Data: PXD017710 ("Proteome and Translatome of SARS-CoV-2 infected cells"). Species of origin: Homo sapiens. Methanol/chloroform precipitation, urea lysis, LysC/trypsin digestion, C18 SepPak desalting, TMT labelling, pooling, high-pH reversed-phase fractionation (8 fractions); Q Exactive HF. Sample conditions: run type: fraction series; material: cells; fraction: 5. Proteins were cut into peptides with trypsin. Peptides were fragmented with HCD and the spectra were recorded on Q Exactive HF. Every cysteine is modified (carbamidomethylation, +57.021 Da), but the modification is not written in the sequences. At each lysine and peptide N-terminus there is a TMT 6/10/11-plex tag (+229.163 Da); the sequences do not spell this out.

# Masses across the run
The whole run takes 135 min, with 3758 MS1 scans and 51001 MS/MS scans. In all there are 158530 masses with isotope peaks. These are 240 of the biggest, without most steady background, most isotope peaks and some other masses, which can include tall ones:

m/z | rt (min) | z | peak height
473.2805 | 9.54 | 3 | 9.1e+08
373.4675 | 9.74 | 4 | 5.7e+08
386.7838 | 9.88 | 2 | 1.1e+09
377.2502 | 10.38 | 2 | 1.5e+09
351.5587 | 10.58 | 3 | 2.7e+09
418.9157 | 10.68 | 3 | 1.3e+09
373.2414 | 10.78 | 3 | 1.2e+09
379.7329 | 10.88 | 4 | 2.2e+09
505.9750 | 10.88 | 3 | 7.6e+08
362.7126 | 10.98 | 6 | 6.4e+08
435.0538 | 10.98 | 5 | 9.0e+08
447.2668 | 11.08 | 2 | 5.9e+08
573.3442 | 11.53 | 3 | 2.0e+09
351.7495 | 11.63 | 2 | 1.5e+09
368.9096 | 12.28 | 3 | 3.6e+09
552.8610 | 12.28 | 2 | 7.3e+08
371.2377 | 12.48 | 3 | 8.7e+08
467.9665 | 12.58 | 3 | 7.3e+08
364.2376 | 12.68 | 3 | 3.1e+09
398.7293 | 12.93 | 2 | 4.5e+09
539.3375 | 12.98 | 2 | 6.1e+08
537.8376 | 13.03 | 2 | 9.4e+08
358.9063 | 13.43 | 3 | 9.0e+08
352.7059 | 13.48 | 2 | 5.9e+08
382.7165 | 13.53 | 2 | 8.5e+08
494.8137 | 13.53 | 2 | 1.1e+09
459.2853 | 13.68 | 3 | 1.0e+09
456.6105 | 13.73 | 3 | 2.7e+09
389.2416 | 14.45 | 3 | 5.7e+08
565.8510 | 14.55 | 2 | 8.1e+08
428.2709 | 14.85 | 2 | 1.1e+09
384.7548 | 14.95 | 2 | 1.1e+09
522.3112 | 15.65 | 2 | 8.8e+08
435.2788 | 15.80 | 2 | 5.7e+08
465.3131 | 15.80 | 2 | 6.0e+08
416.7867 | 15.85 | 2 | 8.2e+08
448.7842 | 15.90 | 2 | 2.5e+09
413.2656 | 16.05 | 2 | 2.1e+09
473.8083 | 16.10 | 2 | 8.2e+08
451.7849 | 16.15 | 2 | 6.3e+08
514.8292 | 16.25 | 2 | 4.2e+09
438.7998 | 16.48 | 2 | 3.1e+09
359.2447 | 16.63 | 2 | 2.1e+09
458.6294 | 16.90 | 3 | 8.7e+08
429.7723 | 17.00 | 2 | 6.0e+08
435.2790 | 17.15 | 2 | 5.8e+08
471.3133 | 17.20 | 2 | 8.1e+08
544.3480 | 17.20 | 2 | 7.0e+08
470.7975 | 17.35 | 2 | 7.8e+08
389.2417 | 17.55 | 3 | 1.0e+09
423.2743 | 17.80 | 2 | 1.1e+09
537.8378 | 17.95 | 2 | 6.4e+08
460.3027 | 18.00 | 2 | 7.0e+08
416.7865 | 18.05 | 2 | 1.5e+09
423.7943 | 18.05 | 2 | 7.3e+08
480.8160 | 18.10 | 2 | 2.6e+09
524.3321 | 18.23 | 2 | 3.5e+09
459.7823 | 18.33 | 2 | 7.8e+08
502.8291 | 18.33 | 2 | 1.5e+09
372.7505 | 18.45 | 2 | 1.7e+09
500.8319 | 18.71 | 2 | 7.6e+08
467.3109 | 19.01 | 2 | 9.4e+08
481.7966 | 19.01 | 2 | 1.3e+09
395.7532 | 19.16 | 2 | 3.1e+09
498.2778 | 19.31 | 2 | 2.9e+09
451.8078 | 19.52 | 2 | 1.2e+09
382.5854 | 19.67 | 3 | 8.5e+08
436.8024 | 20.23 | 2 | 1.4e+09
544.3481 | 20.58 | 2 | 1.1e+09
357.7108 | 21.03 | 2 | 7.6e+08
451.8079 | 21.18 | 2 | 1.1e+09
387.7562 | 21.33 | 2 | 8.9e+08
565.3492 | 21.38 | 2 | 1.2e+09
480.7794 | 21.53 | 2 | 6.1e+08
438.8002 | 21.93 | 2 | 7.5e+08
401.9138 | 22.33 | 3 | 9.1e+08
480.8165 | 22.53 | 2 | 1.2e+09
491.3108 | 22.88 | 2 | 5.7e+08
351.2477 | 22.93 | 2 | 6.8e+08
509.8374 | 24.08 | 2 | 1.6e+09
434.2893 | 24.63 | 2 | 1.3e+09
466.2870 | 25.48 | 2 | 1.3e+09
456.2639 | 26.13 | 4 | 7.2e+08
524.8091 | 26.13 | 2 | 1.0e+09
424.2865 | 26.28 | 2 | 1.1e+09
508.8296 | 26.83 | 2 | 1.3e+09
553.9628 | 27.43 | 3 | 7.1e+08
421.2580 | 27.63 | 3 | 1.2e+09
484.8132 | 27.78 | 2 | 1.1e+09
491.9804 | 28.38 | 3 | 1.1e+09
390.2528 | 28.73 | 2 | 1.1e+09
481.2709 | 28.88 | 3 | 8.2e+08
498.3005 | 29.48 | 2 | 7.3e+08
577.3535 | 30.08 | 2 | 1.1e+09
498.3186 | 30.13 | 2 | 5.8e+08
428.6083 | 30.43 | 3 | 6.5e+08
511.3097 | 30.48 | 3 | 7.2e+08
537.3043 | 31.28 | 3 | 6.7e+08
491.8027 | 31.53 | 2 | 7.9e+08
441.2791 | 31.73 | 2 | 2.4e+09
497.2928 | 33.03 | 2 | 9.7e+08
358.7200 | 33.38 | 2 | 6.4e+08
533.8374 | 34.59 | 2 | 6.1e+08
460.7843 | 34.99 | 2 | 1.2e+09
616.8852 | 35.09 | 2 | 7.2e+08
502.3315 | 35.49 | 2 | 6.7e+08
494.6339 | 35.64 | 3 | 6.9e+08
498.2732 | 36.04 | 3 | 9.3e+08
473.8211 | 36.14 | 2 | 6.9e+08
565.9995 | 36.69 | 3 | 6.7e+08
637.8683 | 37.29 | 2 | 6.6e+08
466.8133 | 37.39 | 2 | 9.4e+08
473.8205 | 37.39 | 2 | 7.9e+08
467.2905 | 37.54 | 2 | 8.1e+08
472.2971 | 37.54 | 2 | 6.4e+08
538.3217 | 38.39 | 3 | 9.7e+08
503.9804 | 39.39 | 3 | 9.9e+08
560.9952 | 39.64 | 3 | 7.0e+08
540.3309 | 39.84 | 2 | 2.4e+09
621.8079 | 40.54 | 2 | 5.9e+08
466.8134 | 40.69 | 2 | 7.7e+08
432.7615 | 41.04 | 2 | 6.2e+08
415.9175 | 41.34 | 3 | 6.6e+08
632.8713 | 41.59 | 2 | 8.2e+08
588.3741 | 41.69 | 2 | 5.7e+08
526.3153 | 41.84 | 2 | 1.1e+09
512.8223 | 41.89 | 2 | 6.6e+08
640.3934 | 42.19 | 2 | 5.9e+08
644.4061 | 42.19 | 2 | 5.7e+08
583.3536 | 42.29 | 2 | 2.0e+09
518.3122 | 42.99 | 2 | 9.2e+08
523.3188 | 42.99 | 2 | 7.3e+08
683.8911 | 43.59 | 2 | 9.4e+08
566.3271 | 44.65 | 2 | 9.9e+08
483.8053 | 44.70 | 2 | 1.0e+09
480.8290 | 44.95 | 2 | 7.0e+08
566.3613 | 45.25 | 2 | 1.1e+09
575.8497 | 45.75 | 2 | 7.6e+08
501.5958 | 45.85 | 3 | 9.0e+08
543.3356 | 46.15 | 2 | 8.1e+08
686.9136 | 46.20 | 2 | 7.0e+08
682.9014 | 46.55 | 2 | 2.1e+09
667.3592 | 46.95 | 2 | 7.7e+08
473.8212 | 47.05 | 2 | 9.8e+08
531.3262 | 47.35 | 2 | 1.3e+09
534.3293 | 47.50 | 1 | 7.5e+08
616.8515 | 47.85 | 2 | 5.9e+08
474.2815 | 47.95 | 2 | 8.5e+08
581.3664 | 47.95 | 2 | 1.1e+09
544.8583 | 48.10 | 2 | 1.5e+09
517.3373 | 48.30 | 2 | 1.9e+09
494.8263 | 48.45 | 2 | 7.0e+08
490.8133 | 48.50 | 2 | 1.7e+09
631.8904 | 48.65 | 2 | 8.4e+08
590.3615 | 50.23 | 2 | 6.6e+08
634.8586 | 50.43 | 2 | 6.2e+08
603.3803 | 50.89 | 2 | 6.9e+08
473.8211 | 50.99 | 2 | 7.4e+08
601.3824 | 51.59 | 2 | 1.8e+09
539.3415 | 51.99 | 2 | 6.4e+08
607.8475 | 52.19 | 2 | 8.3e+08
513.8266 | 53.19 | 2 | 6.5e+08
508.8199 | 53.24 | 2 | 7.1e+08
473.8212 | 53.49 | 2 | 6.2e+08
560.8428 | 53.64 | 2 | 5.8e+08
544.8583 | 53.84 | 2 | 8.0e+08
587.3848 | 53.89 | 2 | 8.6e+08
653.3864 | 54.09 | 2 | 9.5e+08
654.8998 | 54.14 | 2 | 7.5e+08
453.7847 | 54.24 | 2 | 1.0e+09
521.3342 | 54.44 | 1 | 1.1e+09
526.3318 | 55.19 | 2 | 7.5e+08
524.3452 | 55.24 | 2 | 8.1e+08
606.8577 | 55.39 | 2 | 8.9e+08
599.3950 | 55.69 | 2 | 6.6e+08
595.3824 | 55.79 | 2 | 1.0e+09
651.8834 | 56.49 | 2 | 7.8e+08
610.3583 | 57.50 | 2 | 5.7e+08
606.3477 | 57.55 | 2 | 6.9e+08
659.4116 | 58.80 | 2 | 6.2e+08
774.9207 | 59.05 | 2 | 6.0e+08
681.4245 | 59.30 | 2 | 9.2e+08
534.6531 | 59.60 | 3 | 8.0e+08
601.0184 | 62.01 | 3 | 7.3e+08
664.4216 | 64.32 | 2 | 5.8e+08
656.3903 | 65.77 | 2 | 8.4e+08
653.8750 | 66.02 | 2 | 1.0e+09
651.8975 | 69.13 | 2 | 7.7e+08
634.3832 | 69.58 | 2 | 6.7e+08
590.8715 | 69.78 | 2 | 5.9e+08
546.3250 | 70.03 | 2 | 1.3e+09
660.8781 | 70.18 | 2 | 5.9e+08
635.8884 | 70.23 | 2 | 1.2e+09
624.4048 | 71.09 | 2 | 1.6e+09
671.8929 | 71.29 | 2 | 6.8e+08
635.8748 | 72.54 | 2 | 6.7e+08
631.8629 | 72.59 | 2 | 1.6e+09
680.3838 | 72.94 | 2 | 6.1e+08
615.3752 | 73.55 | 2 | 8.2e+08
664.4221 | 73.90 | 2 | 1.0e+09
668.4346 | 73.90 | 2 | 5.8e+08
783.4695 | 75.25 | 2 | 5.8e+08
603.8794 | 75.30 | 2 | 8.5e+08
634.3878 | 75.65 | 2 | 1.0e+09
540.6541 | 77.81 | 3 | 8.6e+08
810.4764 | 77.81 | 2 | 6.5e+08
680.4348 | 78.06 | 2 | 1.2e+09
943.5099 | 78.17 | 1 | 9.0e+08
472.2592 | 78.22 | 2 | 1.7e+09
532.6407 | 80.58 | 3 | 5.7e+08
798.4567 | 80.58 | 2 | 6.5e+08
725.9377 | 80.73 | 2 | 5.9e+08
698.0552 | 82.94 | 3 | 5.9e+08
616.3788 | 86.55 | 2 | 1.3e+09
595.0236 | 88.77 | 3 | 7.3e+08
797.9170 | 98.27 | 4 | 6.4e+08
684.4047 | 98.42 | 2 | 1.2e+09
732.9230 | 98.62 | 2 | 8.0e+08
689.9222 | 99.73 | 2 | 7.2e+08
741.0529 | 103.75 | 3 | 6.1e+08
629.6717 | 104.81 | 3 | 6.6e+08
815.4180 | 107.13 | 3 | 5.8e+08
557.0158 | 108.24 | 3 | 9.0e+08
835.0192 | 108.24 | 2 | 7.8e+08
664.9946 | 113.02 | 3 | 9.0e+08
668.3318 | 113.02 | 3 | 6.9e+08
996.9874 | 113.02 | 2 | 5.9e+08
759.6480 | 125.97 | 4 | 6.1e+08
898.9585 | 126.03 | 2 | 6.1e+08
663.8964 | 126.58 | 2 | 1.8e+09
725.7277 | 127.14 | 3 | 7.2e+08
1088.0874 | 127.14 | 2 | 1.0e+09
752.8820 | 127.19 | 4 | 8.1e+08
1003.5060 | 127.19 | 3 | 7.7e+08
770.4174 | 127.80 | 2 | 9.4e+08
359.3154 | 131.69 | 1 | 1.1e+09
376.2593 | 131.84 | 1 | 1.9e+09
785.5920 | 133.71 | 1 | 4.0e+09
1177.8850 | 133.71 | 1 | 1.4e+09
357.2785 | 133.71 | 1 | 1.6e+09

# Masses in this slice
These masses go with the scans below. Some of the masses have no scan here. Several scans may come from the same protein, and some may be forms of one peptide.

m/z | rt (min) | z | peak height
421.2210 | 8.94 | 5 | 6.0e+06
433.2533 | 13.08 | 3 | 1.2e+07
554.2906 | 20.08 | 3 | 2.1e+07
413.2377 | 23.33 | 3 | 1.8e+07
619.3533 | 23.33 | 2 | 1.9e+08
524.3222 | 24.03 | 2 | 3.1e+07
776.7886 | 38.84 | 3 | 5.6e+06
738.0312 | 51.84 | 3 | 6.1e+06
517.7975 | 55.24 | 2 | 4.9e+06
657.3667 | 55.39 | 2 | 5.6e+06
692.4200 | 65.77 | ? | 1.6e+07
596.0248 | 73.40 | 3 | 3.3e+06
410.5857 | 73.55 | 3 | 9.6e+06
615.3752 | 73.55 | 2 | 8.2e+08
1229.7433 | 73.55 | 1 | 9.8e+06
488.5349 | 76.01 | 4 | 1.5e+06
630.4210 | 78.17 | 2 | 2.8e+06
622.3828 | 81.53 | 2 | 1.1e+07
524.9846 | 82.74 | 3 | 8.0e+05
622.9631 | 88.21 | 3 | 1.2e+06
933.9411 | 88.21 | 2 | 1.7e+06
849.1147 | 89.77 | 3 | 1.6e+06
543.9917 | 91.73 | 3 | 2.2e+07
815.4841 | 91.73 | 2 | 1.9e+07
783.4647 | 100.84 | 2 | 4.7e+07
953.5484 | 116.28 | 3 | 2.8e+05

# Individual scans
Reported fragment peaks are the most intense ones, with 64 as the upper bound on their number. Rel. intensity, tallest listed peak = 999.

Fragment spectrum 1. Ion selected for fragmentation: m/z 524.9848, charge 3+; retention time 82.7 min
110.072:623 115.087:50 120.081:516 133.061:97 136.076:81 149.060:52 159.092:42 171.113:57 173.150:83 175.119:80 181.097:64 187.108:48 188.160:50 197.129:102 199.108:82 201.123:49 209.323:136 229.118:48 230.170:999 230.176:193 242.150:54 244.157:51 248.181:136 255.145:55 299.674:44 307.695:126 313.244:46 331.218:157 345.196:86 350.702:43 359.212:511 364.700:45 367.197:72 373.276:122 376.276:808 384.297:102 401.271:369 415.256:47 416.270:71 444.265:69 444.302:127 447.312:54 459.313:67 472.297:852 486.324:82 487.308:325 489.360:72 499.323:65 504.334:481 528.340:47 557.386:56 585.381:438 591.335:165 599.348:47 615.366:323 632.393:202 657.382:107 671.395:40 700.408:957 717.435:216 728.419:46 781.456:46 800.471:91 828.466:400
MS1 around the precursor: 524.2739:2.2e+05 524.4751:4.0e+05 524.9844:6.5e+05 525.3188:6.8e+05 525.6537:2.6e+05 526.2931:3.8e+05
Best hit: ELLDQLQQK
Probability correct: 99%
Source protein: Dimethyladenosine transferase 2, mitochondrial (TFB2M, Q9H5Q4)
Fragment matches: 376.28 -> y1 +K; 504.33 -> y2 +Q; 632.39 -> y3 +Q; 359.21 -> b1 +E; 472.30 -> b2 +L; 585.38 -> b3 +L; 700.41 -> b4 +D; 828.47 -> b5 +Q; 486.32 -> y2-H2O; 487.31 -> y2-NH3; 244.16 -> y2-NH3(2+); 615.37 -> y3-NH3; 331.22 -> a1; 444.30 -> a2; 557.39 -> a3; 800.47 -> a5; 201.12 -> internal LD-CO; 229.12 -> internal LD; 242.15 -> internal QL; 230.17 -> intact tag

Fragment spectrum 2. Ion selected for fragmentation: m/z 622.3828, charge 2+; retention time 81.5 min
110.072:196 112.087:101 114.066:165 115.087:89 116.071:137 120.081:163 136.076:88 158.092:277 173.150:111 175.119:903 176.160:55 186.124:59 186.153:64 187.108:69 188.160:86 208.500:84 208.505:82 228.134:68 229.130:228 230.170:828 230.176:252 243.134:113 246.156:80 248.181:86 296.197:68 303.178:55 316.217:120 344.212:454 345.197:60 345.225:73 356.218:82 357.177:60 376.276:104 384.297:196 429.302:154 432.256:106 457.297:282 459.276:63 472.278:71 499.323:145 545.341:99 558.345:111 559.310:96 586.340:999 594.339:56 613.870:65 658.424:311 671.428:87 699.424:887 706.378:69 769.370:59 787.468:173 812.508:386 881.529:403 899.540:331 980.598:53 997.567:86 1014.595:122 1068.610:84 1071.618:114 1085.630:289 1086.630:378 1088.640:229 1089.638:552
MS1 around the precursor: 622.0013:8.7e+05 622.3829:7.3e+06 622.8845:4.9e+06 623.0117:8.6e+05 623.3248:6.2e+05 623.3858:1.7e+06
Best hit: NLELLSVAR
Probability correct: 99%
Source protein: Large ribosomal subunit protein uL18m (MRPL18, Q9H0U6)
Fragment matches: 175.12 -> y1 +R; 246.16 -> y2 +A; 345.23 -> y3 +V; 432.26 -> y4 +S; 545.34 -> y5 +L; 658.42 -> y6 +L; 787.47 -> y7 +E; 344.21 -> b1 +N; 457.30 -> b2 +L; 586.34 -> b3 +E; 699.42 -> b4 +L; 812.51 -> b5 +L; 899.54 -> b6 +S; 158.09 -> y1-NH3; 229.13 -> y2-NH3; 881.53 -> b6-H2O; 980.60 -> b7-H2O; 316.22 -> a1; 429.30 -> a2; 558.35 -> a3; 671.43 -> a4; 613.87 -> precursor-NH3(2+); 187.11 -> internal SV; 243.13 -> internal LE; 356.22 -> internal LEL; 112.09 -> immonium R-NH3; 230.17 -> intact tag

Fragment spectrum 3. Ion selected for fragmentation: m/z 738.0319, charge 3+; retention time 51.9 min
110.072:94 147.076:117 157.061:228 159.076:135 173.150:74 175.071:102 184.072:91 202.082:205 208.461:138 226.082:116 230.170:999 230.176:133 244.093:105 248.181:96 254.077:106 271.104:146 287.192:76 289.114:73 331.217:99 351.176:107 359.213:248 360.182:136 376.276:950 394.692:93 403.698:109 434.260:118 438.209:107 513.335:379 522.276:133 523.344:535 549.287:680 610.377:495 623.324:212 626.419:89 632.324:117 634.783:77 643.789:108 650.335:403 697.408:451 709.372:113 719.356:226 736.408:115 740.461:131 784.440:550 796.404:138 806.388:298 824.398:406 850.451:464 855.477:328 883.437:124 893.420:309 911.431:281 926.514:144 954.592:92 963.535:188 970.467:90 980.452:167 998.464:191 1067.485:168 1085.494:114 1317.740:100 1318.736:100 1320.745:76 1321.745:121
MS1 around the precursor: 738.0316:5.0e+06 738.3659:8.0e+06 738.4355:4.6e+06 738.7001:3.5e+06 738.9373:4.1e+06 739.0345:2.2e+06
Best hit: GFDTSSSSSNSAASSSFK
Probability correct: 99%
Source protein: Nuclear pore complex protein Nup153 (NUP153, P49790)
Fragment matches: 376.28 -> y1 +K; 523.34 -> y2 +F; 610.38 -> y3 +S; 697.41 -> y4 +S; 784.44 -> y5 +S; 855.48 -> y6 +A; 926.51 -> y7 +A; 287.19 -> b1 +G; 434.26 -> b2 +F; 549.29 -> b3 +D; 650.34 -> b4 +T; 824.40 -> b6 +SS; 911.43 -> b7 +S; 998.46 -> b8 +S; 1085.49 -> b9 +S; 632.32 -> b4-H2O; 719.36 -> b5-H2O; 806.39 -> b6-H2O; 893.42 -> b7-H2O; 980.45 -> b8-H2O; 1067.49 -> b9-H2O; 796.40 -> a6; 883.44 -> a7; 970.47 -> a8; 147.08 -> internal SS-CO; 157.06 -> internal SS-H2O; 159.08 -> internal SA; 175.07 -> internal SS; 184.07 -> internal SN-H2O; 202.08 -> internal SN; 271.10 -> internal SSN-H2O; 289.11 -> internal SSN; 230.17 -> intact tag

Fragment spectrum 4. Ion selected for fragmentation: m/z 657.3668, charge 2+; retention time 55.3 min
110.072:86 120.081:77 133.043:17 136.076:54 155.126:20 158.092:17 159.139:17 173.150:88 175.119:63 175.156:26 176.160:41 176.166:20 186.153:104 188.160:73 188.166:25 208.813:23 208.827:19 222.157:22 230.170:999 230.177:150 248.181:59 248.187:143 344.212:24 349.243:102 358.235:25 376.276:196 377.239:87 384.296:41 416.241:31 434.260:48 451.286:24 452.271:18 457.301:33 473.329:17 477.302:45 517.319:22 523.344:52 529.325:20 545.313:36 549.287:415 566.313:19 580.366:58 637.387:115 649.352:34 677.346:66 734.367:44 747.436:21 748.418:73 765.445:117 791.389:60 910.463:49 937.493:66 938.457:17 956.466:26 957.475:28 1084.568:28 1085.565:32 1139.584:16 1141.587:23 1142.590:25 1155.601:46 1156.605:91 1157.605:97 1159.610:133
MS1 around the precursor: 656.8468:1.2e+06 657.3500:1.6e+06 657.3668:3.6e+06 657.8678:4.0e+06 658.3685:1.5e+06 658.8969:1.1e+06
Best hit: FGDQGGFK
Probability correct: 99%
Source protein: Nuclear pore complex protein Nup153 (NUP153, P49790)
Fragment matches: 376.28 -> y1 +K; 523.34 -> y2 +F; 580.37 -> y3 +G; 637.39 -> y4 +G; 765.45 -> y5 +Q; 937.49 -> y7 +GD; 377.24 -> b1 +F; 434.26 -> b2 +G; 549.29 -> b3 +D; 677.35 -> b4 +Q; 734.37 -> b5 +G; 791.39 -> b6 +G; 938.46 -> b7 +F; 748.42 -> y5-NH3; 349.24 -> a1; 649.35 -> a4; 910.46 -> a7; 120.08 -> immonium F; 230.17 -> intact tag

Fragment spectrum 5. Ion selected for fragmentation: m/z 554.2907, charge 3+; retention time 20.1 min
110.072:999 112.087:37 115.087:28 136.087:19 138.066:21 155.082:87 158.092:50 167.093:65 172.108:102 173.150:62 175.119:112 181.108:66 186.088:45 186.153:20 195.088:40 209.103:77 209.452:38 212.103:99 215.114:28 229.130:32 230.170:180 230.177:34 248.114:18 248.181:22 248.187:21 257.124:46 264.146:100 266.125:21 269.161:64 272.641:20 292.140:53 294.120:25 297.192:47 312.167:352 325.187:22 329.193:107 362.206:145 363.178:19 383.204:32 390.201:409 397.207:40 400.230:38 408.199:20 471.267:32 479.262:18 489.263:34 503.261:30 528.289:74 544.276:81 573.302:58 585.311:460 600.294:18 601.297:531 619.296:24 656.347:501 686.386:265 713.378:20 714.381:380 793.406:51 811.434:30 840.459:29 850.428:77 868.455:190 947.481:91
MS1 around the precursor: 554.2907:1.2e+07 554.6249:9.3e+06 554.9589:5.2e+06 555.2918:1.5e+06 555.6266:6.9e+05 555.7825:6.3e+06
Best hit: CPGGLPGHAGGAAPGR
Probability correct: 99%
Source protein: Tumor suppressor ARF (CDKN2A, Q8N726)
Fragment matches: 175.12 -> y1 +R; 329.19 -> y3 +PG; 400.23 -> y4 +A; 471.27 -> y5 +A; 528.29 -> y6 +G; 585.31 -> y7 +G; 656.35 -> y8 +A; 793.41 -> y9 +H; 397.21 -> y9(2+); 850.43 -> y10 +G; 947.48 -> y11 +P; 390.20 -> b1 +C; 544.28 -> b3 +PG; 601.30 -> b4 +G; 714.38 -> b5 +L; 811.43 -> b6 +P; 868.46 -> b7 +G; 503.26 -> b8(2+) +H; 158.09 -> y1-NH3; 215.11 -> y2-NH3; 312.17 -> y3-NH3; 383.20 -> y4-NH3; 362.21 -> a1; 573.30 -> a4; 686.39 -> a5; 840.46 -> a7; 155.08 -> internal PG; 167.09 -> internal GH-CO; 181.11 -> internal HA-CO; 186.09 -> internal AGG; 195.09 -> internal GH; 209.10 -> internal HA; 212.10 -> internal PGG; 257.12 -> internal AGGA; 266.13 -> internal GHA; 292.14 -> internal PGH; 325.19 -> internal PGGL; 363.18 -> internal PGHA; 479.26 -> internal PGGLPG; 110.07 -> immonium H; 112.09 -> immonium R-NH3; 230.17 -> intact tag

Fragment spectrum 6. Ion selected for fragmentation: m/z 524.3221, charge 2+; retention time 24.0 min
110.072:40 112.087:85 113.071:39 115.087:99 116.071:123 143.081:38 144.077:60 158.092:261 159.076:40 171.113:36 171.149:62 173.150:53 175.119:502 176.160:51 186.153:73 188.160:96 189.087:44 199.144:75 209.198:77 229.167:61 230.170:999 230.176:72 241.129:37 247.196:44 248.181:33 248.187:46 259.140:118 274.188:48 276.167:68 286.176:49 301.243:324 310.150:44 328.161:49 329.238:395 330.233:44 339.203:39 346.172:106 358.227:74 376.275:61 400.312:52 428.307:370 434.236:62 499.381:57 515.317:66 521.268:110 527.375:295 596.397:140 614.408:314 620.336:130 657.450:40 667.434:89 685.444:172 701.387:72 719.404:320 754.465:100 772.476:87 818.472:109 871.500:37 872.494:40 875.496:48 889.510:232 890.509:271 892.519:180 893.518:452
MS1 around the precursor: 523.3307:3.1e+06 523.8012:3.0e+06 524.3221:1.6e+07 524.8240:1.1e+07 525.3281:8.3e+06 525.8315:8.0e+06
Best hit: VVVSASTR
Probability correct: 99%
Source protein: Large ribosomal subunit protein uL18m (MRPL18, Q9H0U6)
Fragment matches: 175.12 -> y1 +R; 276.17 -> y2 +T; 434.24 -> y4 +AS; 521.27 -> y5 +S; 620.34 -> y6 +V; 719.40 -> y7 +V; 329.24 -> b1 +V; 428.31 -> b2 +V; 527.38 -> b3 +V; 614.41 -> b4 +S; 685.44 -> b5 +A; 772.48 -> b6 +S; 158.09 -> y1-NH3; 259.14 -> y2-NH3; 346.17 -> y3-NH3; 596.40 -> b4-H2O; 667.43 -> b5-H2O; 754.47 -> b6-H2O; 301.24 -> a1; 400.31 -> a2; 499.38 -> a3; 657.45 -> a5; 515.32 -> precursor-H2O(2+); 159.08 -> internal SA; 171.15 -> internal VV-CO; 189.09 -> internal ST; 199.14 -> internal VV; 286.18 -> internal VVS; 112.09 -> immonium R-NH3; 230.17 -> intact tag

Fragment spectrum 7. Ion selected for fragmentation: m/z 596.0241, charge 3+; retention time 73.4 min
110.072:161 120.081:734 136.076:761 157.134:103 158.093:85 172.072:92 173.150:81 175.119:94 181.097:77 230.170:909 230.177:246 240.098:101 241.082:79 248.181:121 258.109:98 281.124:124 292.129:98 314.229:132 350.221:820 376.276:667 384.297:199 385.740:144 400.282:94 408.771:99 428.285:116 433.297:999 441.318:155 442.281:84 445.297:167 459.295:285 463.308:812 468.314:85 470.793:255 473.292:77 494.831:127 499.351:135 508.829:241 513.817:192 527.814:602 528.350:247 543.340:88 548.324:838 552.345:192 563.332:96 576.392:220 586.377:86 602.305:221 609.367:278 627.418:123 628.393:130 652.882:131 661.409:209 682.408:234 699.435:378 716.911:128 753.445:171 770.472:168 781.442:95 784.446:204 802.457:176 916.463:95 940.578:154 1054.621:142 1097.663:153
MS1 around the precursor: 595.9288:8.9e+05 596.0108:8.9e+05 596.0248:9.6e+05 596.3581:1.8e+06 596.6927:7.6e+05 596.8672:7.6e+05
Best hit: RVVDALGNAIDGK
Probability correct: 99%
Source protein: ATP synthase F(1) complex subunit alpha, mitochondrial (ATP5F1A, P25705)
Fragment matches: 376.28 -> y1 +K; 433.30 -> y2 +G; 548.32 -> y3 +D; 661.41 -> y4 +I; 699.44 -> b4; 350.22 -> b4(2+); 770.47 -> b5 +A; 385.74 -> b5(2+); 442.28 -> b6(2+) +L; 940.58 -> b7 +G; 470.79 -> b7(2+); 1054.62 -> b8 +N; 527.81 -> b8(2+); 563.33 -> b9(2+) +A; 468.31 -> b2-NH3; 682.41 -> b4-NH3; 753.45 -> b5-NH3; 230.17 -> intact tag

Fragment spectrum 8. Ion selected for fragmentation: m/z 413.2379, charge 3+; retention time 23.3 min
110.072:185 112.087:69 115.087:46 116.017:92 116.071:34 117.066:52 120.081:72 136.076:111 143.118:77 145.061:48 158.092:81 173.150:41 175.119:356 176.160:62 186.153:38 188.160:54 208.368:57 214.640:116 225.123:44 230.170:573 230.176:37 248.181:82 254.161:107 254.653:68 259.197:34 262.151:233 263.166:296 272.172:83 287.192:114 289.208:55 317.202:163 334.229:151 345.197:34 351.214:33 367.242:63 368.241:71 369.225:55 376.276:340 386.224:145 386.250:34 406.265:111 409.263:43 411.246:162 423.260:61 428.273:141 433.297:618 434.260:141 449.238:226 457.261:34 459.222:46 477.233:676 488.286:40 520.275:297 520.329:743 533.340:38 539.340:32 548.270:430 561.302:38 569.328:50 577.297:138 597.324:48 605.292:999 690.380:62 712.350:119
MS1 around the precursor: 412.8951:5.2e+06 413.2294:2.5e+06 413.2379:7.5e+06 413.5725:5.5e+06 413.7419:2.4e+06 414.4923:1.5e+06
Best hit: SCAGISGK
Probability correct: 99%
Source protein: ER lumen protein-retaining receptor 1 (KDELR1, P24390) (or a close relative)
Fragment matches: 376.28 -> y1 +K; 433.30 -> y2 +G; 520.33 -> y3 +S; 317.20 -> b1 +S; 477.23 -> b2 +C; 548.27 -> b3 +A; 605.29 -> b4 +G; 459.22 -> b2-H2O; 289.21 -> a1; 449.24 -> a2; 520.28 -> a3; 577.30 -> a4; 117.07 -> internal SG-CO; 145.06 -> internal SG; 230.17 -> intact tag

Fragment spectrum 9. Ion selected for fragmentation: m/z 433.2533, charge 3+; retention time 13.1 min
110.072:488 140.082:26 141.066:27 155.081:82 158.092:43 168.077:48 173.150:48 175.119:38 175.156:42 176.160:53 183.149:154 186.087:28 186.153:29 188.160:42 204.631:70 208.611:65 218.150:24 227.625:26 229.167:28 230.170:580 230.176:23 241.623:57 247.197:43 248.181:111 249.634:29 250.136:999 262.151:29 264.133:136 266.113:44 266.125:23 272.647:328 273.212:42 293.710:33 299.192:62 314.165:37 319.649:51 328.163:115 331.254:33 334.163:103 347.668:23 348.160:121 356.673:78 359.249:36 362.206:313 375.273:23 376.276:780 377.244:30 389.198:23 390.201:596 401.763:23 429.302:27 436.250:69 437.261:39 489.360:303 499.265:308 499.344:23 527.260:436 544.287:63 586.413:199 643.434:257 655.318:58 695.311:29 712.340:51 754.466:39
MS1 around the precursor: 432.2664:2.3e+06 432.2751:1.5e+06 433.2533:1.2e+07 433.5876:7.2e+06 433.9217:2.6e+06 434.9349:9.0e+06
Best hit: CHQGPIK
Probability correct: 99%
Source protein: Nuclear pore complex protein Nup153 (NUP153, P49790)
Fragment matches: 376.28 -> y1 +K; 489.36 -> y2 +I; 586.41 -> y3 +P; 293.71 -> y3(2+); 643.43 -> y4 +G; 390.20 -> b1 +C; 527.26 -> b2 +H; 264.13 -> b2(2+); 655.32 -> b3 +Q; 328.16 -> b3(2+); 712.34 -> b4 +G; 356.67 -> b4(2+); 359.25 -> y1-NH3; 754.47 -> y5-NH3; 319.65 -> b3-NH3(2+); 695.31 -> b4-NH3; 347.67 -> b4-H2O(2+); 348.16 -> b4-NH3(2+); 362.21 -> a1; 499.27 -> a2; 155.08 -> internal GP; 158.09 -> internal QG-CO; 186.09 -> internal QG; 266.13 -> internal HQ; 110.07 -> immonium H; 230.17 -> intact tag

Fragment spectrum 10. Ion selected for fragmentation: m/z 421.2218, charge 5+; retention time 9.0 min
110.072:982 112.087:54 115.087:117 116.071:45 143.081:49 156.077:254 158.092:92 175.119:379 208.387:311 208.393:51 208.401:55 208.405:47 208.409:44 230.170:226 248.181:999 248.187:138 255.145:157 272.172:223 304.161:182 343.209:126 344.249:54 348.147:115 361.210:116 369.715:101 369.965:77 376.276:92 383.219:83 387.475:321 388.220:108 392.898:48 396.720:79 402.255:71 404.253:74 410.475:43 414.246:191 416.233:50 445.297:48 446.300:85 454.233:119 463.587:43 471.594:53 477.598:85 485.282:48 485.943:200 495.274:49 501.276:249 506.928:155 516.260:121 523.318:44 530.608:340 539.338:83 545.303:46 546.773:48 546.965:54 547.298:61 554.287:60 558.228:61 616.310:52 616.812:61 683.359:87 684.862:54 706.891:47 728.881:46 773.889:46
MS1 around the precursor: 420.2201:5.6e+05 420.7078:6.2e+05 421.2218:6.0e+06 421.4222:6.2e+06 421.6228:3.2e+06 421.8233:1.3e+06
Best hit: RPGHDDGQRPSGGAAAAPR
Probability correct: 99%
Source protein: Tumor suppressor ARF (CDKN2A, Q8N726)
Fragment matches: 175.12 -> y1 +R; 272.17 -> y2 +P; 343.21 -> y3 +A; 414.25 -> y4 +A; 485.28 -> y5 +A; 396.72 -> b5(2+); 454.23 -> b6(2+) +D; 546.77 -> b8(2+) +GQ; 773.89 -> b13(2+); 516.26 -> b13(3+); 158.09 -> y1-NH3; 255.15 -> y2-NH3; 523.32 -> b3-NH3; 616.31 -> b9-NH3(2+); 110.07 -> immonium H; 112.09 -> immonium R-NH3; 230.17 -> intact tag; 616.81 -> b9-NH3(2+) 13C

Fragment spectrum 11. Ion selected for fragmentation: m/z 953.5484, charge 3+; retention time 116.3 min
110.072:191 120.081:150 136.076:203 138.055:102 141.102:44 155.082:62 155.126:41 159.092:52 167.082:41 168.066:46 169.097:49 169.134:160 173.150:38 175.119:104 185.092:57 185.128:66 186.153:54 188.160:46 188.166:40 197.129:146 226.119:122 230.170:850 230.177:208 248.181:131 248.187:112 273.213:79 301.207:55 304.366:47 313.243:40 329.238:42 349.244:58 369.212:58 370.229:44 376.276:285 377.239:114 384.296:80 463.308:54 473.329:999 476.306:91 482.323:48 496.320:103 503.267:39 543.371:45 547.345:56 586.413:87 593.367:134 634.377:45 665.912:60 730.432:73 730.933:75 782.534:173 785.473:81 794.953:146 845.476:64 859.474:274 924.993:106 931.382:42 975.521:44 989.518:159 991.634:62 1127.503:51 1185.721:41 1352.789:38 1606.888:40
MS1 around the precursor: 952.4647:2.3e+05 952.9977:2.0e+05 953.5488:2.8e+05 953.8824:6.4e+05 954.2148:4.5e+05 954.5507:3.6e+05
Best hit: FVASKPLEEEEMEVPVLPK
Probability correct: 99%
Source protein: Nuclear pore complex protein Nup153 (NUP153, P49790)
Fragment matches: 376.28 -> y1 +K; 473.33 -> y2 +P; 586.41 -> y3 +L; 782.53 -> y5 +PV; 377.24 -> b1 +F; 476.31 -> b2 +V; 547.35 -> b3 +A; 634.38 -> b4 +S; 991.63 -> b5 +K; 496.32 -> b5(2+); 665.91 -> b8(2+) +PLE; 730.43 -> b9(2+) +E; 794.95 -> b10(2+) +E; 859.47 -> b11(2+) +E; 924.99 -> b12(2+) +M; 989.52 -> b13(2+) +E; 349.24 -> a1; 169.13 -> internal VP-CO; 197.13 -> internal VP; 120.08 -> immonium F; 230.17 -> intact tag; 730.93 -> b9(2+) 13C

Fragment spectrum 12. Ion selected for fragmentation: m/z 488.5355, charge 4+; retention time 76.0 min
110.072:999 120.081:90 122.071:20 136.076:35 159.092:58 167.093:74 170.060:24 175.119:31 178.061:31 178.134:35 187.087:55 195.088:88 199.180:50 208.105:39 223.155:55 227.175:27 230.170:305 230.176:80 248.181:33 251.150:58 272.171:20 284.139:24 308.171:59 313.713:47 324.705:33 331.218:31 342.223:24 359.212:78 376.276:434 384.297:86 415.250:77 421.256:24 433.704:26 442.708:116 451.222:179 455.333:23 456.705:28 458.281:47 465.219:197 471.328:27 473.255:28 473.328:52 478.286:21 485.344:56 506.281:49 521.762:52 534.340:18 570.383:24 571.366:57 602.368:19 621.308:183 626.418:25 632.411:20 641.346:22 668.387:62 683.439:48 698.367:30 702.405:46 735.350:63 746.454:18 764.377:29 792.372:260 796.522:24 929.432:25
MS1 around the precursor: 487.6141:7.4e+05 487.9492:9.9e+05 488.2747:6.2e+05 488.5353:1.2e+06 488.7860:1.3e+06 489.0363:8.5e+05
Best hit: EFDNGHLLLGHLK
Probability correct: 99%
Source protein: E3 SUMO-protein ligase ZNF451 (ZNF451, Q9Y4E5)
Fragment matches: 376.28 -> y1 +K; 626.42 -> y3 +HL; 313.71 -> y3(2+); 683.44 -> y4 +G; 342.22 -> y4(2+); 796.52 -> y5 +L; 359.21 -> b1 +E; 506.28 -> b2 +F; 621.31 -> b3 +D; 735.35 -> b4 +N; 792.37 -> b5 +G; 929.43 -> b6 +H; 465.22 -> b6(2+); 521.76 -> b7(2+) +L; 456.71 -> b6-NH3(2+); 331.22 -> a1; 478.29 -> a2; 764.38 -> a5; 167.09 -> internal GH-CO; 195.09 -> internal GH; 199.18 -> internal LL-CO; 223.16 -> internal HL-CO; 227.18 -> internal LL; 251.15 -> internal HL; 308.17 -> internal GHL; 421.26 -> internal GHLL; 110.07 -> immonium H; 120.08 -> immonium F; 230.17 -> intact tag

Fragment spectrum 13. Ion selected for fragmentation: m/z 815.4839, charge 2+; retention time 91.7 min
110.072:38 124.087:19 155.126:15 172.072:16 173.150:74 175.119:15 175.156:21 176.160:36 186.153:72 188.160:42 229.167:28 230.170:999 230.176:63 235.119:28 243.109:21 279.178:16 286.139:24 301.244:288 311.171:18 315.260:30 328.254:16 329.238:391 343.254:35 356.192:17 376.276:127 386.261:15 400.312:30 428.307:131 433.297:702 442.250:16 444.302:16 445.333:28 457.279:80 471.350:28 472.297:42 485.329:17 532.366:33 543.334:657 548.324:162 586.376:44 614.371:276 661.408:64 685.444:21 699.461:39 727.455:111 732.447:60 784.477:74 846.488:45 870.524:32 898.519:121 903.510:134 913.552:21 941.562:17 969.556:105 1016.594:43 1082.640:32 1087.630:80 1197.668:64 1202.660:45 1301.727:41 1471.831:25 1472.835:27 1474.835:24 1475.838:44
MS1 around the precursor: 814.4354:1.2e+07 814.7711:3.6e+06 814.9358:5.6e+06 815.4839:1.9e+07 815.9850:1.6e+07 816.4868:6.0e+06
Compared with scan 7, the neutral mass is about 156.10 Da lighter. Recurring here: that scan's y1, y2, y3 and y4. Moved by the same mass: that scan's b4 to 543.33 (b3 here), b5 to 614.37 (b4 here), b7 to 784.48 (b6 here), b8 to 898.52 (b7 here).
Best hit: VVDALGNAIDGK
Probability correct: 99%
Source protein: ATP synthase F(1) complex subunit alpha, mitochondrial (ATP5F1A, P25705)
Fragment matches: 376.28 -> y1 +K; 433.30 -> y2 +G; 548.32 -> y3 +D; 661.41 -> y4 +I; 732.45 -> y5 +A; 846.49 -> y6 +N; 903.51 -> y7 +G; 1016.59 -> y8 +L; 1087.63 -> y9 +A; 1202.66 -> y10 +D; 1301.73 -> y11 +V; 329.24 -> b1 +V; 428.31 -> b2 +V; 543.33 -> b3 +D; 614.37 -> b4 +A; 727.46 -> b5 +L; 784.48 -> b6 +G; 898.52 -> b7 +N; 969.56 -> b8 +A; 1082.64 -> b9 +I; 1197.67 -> b10 +D; 301.24 -> a1; 400.31 -> a2; 586.38 -> a4; 699.46 -> a5; 870.52 -> a7; 941.56 -> a8; 172.07 -> internal GN; 243.11 -> internal GNA; 286.14 -> internal VDA; 356.19 -> internal ALGN; 230.17 -> intact tag

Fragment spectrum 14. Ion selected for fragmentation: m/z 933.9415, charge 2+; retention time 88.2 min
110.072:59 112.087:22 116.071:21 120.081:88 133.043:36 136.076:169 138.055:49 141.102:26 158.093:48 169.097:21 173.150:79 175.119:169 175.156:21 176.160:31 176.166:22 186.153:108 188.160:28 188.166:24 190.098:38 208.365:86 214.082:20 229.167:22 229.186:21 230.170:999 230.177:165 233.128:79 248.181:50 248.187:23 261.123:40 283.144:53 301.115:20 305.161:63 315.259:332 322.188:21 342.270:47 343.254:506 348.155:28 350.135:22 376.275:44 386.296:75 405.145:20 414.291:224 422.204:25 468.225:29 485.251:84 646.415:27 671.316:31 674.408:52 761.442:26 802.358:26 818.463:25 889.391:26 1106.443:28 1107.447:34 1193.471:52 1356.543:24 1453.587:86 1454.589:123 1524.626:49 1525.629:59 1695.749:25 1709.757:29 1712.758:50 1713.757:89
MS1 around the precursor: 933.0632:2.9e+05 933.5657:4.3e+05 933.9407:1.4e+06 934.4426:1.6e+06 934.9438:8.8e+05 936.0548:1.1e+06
Best hit: LAPYSGCSMGEYFR
Probability correct: 99%
Source protein: ATP synthase F(1) complex subunit alpha, mitochondrial (ATP5F1A, P25705)
Fragment matches: 175.12 -> y1 +R; 322.19 -> y2 +F; 485.25 -> y3 +Y; 671.32 -> y5 +GE; 802.36 -> y6 +M; 889.39 -> y7 +S; 1106.44 -> y9 +GC; 1193.47 -> y10 +S; 1356.54 -> y11 +Y; 1453.59 -> y12 +P; 1524.63 -> y13 +A; 343.25 -> b1 +L; 414.29 -> b2 +A; 674.41 -> b4 +PY; 761.44 -> b5 +S; 818.46 -> b6 +G; 158.09 -> y1-NH3; 305.16 -> y2-NH3; 468.23 -> y3-NH3; 315.26 -> a1; 386.30 -> a2; 646.42 -> a4; 141.10 -> internal AP-CO; 169.10 -> internal AP; 233.13 -> internal PY-CO; 261.12 -> internal PY; 348.16 -> internal PYS; 350.14 -> internal GEY; 405.15 -> internal SMGE; 112.09 -> immonium R-NH3; 120.08 -> immonium F; 133.04 -> immonium C(cam); 136.08 -> immonium Y; 230.17 -> intact tag; 1107.45 -> y9 13C; 1454.59 -> y12 13C; 1525.63 -> y13 13C

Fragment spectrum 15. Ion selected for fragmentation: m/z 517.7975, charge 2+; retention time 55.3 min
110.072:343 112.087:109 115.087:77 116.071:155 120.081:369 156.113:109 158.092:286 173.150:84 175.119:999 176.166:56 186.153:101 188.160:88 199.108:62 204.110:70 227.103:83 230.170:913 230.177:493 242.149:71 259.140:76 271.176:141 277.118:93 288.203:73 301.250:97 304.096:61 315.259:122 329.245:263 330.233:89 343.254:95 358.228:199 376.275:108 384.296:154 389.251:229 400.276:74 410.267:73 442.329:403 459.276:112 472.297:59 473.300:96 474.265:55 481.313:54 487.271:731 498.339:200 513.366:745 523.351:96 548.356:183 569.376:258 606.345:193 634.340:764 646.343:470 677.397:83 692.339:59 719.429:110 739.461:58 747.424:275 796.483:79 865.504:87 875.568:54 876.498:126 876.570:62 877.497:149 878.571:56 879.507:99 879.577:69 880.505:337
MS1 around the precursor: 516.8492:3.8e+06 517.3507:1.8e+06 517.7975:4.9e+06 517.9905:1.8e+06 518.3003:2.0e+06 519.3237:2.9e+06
Best hit: LGMDLTR
Probability correct: 85%
Source protein: Oxysterol-binding protein-related protein 11 (OSBPL11, Q9BXB4)
Fragment matches: 175.12 -> y1 +R; 389.25 -> y3 +LT; 692.34 -> y6 +GMD; 343.25 -> b1 +L; 400.28 -> b2 +G; 646.34 -> b4 +MD; 158.09 -> y1-NH3; 259.14 -> y2-NH3; 315.26 -> a1; 112.09 -> immonium R-NH3; 230.17 -> intact tag
Likely co-fragmented peptide: GAEFLLR (2+), giving 288.20 -> y2; 358.23 -> b2; 487.27 -> b3; 548.36 -> y4; 634.34 -> b4; 677.40 -> y5; 747.42 -> b5

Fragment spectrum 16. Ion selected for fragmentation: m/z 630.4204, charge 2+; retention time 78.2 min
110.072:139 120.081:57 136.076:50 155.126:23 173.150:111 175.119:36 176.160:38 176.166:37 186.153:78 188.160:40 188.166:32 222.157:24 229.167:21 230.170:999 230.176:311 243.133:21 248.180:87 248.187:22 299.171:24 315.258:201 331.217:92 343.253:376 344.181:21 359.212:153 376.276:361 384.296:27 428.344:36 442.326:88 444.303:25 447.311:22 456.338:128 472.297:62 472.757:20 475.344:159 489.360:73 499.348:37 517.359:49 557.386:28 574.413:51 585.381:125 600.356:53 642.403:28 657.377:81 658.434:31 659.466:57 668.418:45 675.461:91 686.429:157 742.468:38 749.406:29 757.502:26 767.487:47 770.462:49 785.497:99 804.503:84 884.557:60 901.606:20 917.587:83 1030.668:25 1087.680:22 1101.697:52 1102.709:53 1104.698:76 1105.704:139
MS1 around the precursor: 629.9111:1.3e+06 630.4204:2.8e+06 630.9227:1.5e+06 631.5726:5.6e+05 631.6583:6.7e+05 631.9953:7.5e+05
Best hit: LIETVVK
Probability correct: 99%
Source protein: Exocyst complex component 6 (EXOC6, Q8TAG9)
Fragment matches: 376.28 -> y1 +K; 475.34 -> y2 +V; 574.41 -> y3 +V; 675.46 -> y4 +T; 804.50 -> y5 +E; 917.59 -> y6 +I; 343.25 -> b1 +L; 456.34 -> b2 +I; 585.38 -> b3 +E; 686.43 -> b4 +T; 785.50 -> b5 +V; 884.56 -> b6 +V; 658.43 -> y4-NH3; 668.42 -> b4-H2O; 767.49 -> b5-H2O; 315.26 -> a1; 428.34 -> a2; 557.39 -> a3; 757.50 -> a5; 344.18 -> internal IET; 230.17 -> intact tag

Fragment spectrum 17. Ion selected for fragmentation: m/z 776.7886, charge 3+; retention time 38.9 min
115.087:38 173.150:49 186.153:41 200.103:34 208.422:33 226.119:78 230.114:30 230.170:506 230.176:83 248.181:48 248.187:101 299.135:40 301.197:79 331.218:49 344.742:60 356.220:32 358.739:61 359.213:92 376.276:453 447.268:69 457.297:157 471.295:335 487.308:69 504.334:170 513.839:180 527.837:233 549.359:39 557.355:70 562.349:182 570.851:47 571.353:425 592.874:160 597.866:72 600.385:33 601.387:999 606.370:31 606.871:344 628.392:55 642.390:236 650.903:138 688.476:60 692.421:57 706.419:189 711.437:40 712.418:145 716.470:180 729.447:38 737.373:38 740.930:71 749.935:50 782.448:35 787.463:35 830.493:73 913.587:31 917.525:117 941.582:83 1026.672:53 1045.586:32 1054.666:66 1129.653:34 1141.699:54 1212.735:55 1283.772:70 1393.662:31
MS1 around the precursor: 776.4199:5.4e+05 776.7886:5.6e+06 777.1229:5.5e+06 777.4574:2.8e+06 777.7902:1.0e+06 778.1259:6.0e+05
Best hit: EKPQISAAQSTQPQK
Probability correct: 99%
Source protein: Ubiquitin-associated protein 2 (UBAP2, Q5T6F2)
Fragment matches: 376.28 -> y1 +K; 504.33 -> y2 +Q; 601.39 -> y3 +P; 301.20 -> y3(2+); 729.45 -> y4 +Q; 830.49 -> y5 +T; 917.53 -> y6 +S; 1045.59 -> y7 +Q; 359.21 -> b1 +E; 716.47 -> b2 +K; 358.74 -> b2(2+); 941.58 -> b4 +PQ; 471.30 -> b4(2+); 1054.67 -> b5 +I; 527.84 -> b5(2+); 1141.70 -> b6 +S; 571.35 -> b6(2+); 1212.74 -> b7 +A; 606.87 -> b7(2+); 1283.77 -> b8 +A; 642.39 -> b8(2+); 706.42 -> b9(2+) +Q; 749.94 -> b10(2+) +S; 487.31 -> y2-NH3; 711.44 -> y4-H2O; 712.42 -> y4-NH3; 562.35 -> b6-H2O(2+); 597.87 -> b7-H2O(2+); 740.93 -> b10-H2O(2+); 331.22 -> a1; 688.48 -> a2; 913.59 -> a4; 1026.67 -> a5; 200.10 -> internal AQ; 226.12 -> internal PQ; 230.11 -> internal TQ; 230.17 -> intact tag

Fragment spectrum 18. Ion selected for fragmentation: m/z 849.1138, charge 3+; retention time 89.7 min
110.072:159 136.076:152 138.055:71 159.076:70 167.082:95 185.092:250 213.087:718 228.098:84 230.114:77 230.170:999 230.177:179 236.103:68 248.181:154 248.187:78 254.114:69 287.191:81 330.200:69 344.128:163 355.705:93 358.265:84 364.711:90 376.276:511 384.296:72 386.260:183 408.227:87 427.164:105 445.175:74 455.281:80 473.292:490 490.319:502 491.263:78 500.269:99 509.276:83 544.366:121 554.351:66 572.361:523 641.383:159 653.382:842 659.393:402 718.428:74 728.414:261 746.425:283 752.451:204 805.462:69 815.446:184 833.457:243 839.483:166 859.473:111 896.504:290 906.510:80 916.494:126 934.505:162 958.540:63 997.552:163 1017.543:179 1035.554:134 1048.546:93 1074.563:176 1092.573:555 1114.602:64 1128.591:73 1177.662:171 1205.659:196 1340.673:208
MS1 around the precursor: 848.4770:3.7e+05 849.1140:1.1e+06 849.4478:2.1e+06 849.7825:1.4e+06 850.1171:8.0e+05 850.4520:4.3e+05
Best hit: GVSVSSSTTGLPDMTGSVYNK
Probability correct: 99%
Source protein: Ubiquitin-associated protein 2 (UBAP2, Q5T6F2)
Fragment matches: 376.28 -> y1 +K; 490.32 -> y2 +N; 653.38 -> y3 +Y; 752.45 -> y4 +V; 839.48 -> y5 +S; 896.50 -> y6 +G; 997.55 -> y7 +T; 1128.59 -> y8 +M; 1340.67 -> y10 +PD; 287.19 -> b1 +G; 386.26 -> b2 +V; 473.29 -> b3 +S; 572.36 -> b4 +V; 659.39 -> b5 +S; 746.43 -> b6 +S; 833.46 -> b7 +S; 934.51 -> b8 +T; 1035.55 -> b9 +T; 1092.57 -> b10 +G; 1205.66 -> b11 +L; 455.28 -> b3-H2O; 554.35 -> b4-H2O; 641.38 -> b5-H2O; 728.41 -> b6-H2O; 815.45 -> b7-H2O; 916.49 -> b8-H2O; 1017.54 -> b9-H2O; 1074.56 -> b10-H2O; 358.27 -> a2; 544.37 -> a4; 718.43 -> a6; 805.46 -> a7; 906.51 -> a8; 1177.66 -> a11; 159.08 -> internal TG; 185.09 -> internal PD-CO; 213.09 -> internal PD; 344.13 -> internal PDM; 445.18 -> internal PDMT; 136.08 -> immonium Y; 230.17 -> intact tag

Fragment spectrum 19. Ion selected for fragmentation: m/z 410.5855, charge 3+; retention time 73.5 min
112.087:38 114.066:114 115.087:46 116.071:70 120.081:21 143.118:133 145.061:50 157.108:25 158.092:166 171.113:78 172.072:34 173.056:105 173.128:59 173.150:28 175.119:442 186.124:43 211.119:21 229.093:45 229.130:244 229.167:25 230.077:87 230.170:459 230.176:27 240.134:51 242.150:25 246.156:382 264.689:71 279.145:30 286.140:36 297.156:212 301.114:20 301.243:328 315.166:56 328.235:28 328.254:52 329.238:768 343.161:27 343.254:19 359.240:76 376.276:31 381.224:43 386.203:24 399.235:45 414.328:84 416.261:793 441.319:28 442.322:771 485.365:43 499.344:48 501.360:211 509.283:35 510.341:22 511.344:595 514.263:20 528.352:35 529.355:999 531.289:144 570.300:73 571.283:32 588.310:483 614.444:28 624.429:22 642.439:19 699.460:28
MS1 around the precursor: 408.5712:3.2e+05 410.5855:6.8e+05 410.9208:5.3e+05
Best hit: VLSIGDGIAR
Probability correct: 99%
Source protein: ATP synthase F(1) complex subunit alpha, mitochondrial (ATP5F1A, P25705)
Fragment matches: 175.12 -> y1 +R; 246.16 -> y2 +A; 359.24 -> y3 +I; 416.26 -> y4 +G; 531.29 -> y5 +D; 588.31 -> y6 +G; 329.24 -> b1 +V; 442.32 -> b2 +L; 529.36 -> b3 +S; 642.44 -> b4 +I; 699.46 -> b5 +G; 157.11 -> y1-H2O; 158.09 -> y1-NH3; 229.13 -> y2-NH3; 399.24 -> y4-NH3; 514.26 -> y5-NH3; 570.30 -> y6-H2O; 571.28 -> y6-NH3; 386.20 -> y8-NH3(2+); 511.34 -> b3-H2O; 624.43 -> b4-H2O; 301.24 -> a1; 414.33 -> a2; 501.36 -> a3; 614.44 -> a4; 143.12 -> internal IG-CO; 145.06 -> internal GD-CO; 171.11 -> internal IG; 173.06 -> internal GD; 230.08 -> internal GDG; 242.15 -> internal GIA; 286.14 -> internal IGD; 343.16 -> internal IGDG; 112.09 -> immonium R-NH3; 230.17 -> intact tag

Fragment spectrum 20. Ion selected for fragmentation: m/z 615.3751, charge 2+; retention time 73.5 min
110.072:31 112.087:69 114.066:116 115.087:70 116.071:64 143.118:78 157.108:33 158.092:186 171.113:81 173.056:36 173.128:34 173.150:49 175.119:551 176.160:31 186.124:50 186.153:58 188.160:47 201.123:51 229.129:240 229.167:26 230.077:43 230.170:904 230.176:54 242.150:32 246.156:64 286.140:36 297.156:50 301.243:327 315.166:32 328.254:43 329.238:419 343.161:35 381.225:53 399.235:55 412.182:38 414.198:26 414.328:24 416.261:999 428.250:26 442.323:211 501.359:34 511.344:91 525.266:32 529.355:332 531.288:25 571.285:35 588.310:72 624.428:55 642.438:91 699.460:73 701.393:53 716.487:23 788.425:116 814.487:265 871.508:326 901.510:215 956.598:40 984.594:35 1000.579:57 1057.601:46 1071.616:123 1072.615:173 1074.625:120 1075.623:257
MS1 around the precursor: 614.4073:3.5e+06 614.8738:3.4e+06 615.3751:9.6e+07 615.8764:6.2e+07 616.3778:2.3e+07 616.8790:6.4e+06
Same neutral mass as scan 19, at another charge and at about the same time. Recurring here: that scan's b3, b4, b5, y1, y2, y4, y5 and y6.
Best hit: VLSIGDGIAR
Probability correct: 99%
Source protein: ATP synthase F(1) complex subunit alpha, mitochondrial (ATP5F1A, P25705)
Fragment matches: 175.12 -> y1 +R; 246.16 -> y2 +A; 416.26 -> y4 +GI; 531.29 -> y5 +D; 588.31 -> y6 +G; 701.39 -> y7 +I; 788.43 -> y8 +S; 901.51 -> y9 +L; 329.24 -> b1 +V; 442.32 -> b2 +L; 529.36 -> b3 +S; 642.44 -> b4 +I; 699.46 -> b5 +G; 814.49 -> b6 +D; 871.51 -> b7 +G; 984.59 -> b8 +I; 157.11 -> y1-H2O; 158.09 -> y1-NH3; 229.13 -> y2-NH3; 399.24 -> y4-NH3; 571.29 -> y6-NH3; 511.34 -> b3-H2O; 624.43 -> b4-H2O; 301.24 -> a1; 414.33 -> a2; 501.36 -> a3; 956.60 -> a8; 143.12 -> internal IG-CO; 171.11 -> internal IG; 173.06 -> internal GD; 173.13 -> internal LS-CO; 201.12 -> internal LS; 230.08 -> internal GDG; 242.15 -> internal GIA; 286.14 -> internal IGD; 343.16 -> internal IGDG; 112.09 -> immonium R-NH3; 230.17 -> intact tag

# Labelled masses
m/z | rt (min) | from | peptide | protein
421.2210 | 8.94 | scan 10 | RPGHDDGQRPSGGAAAAPR | CDKN2A
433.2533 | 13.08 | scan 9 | CHQGPIK | NUP153
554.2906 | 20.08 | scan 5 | CPGGLPGHAGGAAPGR | CDKN2A
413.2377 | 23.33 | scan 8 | SCAGISGK | KDELR1 (or a close relative)
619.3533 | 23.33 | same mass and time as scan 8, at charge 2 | SCAGISGK | KDELR1 (or a close relative)
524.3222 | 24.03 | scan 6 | VVVSASTR | MRPL18
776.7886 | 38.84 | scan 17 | EKPQISAAQSTQPQK | UBAP2
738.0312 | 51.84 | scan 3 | GFDTSSSSSNSAASSSFK | NUP153
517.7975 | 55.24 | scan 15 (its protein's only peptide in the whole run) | LGMDLTR | OSBPL11 (rests on one peptide)
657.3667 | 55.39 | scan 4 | FGDQGGFK | NUP153
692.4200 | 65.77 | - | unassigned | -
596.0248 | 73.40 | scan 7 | RVVDALGNAIDGK | ATP5F1A
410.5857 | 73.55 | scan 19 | VLSIGDGIAR | ATP5F1A
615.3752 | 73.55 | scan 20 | VLSIGDGIAR | ATP5F1A
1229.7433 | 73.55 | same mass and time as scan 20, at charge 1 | VLSIGDGIAR | ATP5F1A
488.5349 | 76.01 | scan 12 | EFDNGHLLLGHLK | ZNF451
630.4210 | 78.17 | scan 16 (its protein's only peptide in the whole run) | LIETVVK | EXOC6 (rests on one peptide)
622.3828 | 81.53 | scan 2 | NLELLSVAR | MRPL18
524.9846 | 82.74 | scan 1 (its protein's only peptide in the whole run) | ELLDQLQQK | TFB2M (rests on one peptide)
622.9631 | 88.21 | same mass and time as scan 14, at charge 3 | LAPYSGCSMGEYFR | ATP5F1A
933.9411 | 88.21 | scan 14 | LAPYSGCSMGEYFR | ATP5F1A
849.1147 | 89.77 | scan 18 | GVSVSSSTTGLPDMTGSVYNK | UBAP2
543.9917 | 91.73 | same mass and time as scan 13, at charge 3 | VVDALGNAIDGK | ATP5F1A
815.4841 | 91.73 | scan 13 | VVDALGNAIDGK | ATP5F1A
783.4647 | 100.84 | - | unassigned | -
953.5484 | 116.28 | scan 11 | FVASKPLEEEEMEVPVLPK | NUP153

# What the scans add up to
- Scans 2 and 6: 2 peptides of Large ribosomal subunit protein uL18m (MRPL18, Q9H0U6). These scans cover residues 55-63 and 101-108 of its 180 residues.
- Scans 3, 4, 9 and 11: 4 peptides of Nuclear pore complex protein Nup153 (NUP153, P49790). These scans cover residues 21-27, 456-474, 887-904 and 926-933 of its 1475 residues.
- Scans 5 and 10: 2 peptides of Tumor suppressor ARF (CDKN2A, Q8N726). These scans cover residues 63-81 and 100-115 of its 132 residues.
- Scans 7, 13, 14, 19 and 20: 4 peptides of ATP synthase F(1) complex subunit alpha, mitochondrial (ATP5F1A, P25705). These scans cover residues 74-83, 149-161 and 288-301 of its 553 residues.
- Scans 17 and 18: 2 peptides of Ubiquitin-associated protein 2 (UBAP2, Q5T6F2). These scans cover residues 15-29 and 1002-1022 of its 1119 residues.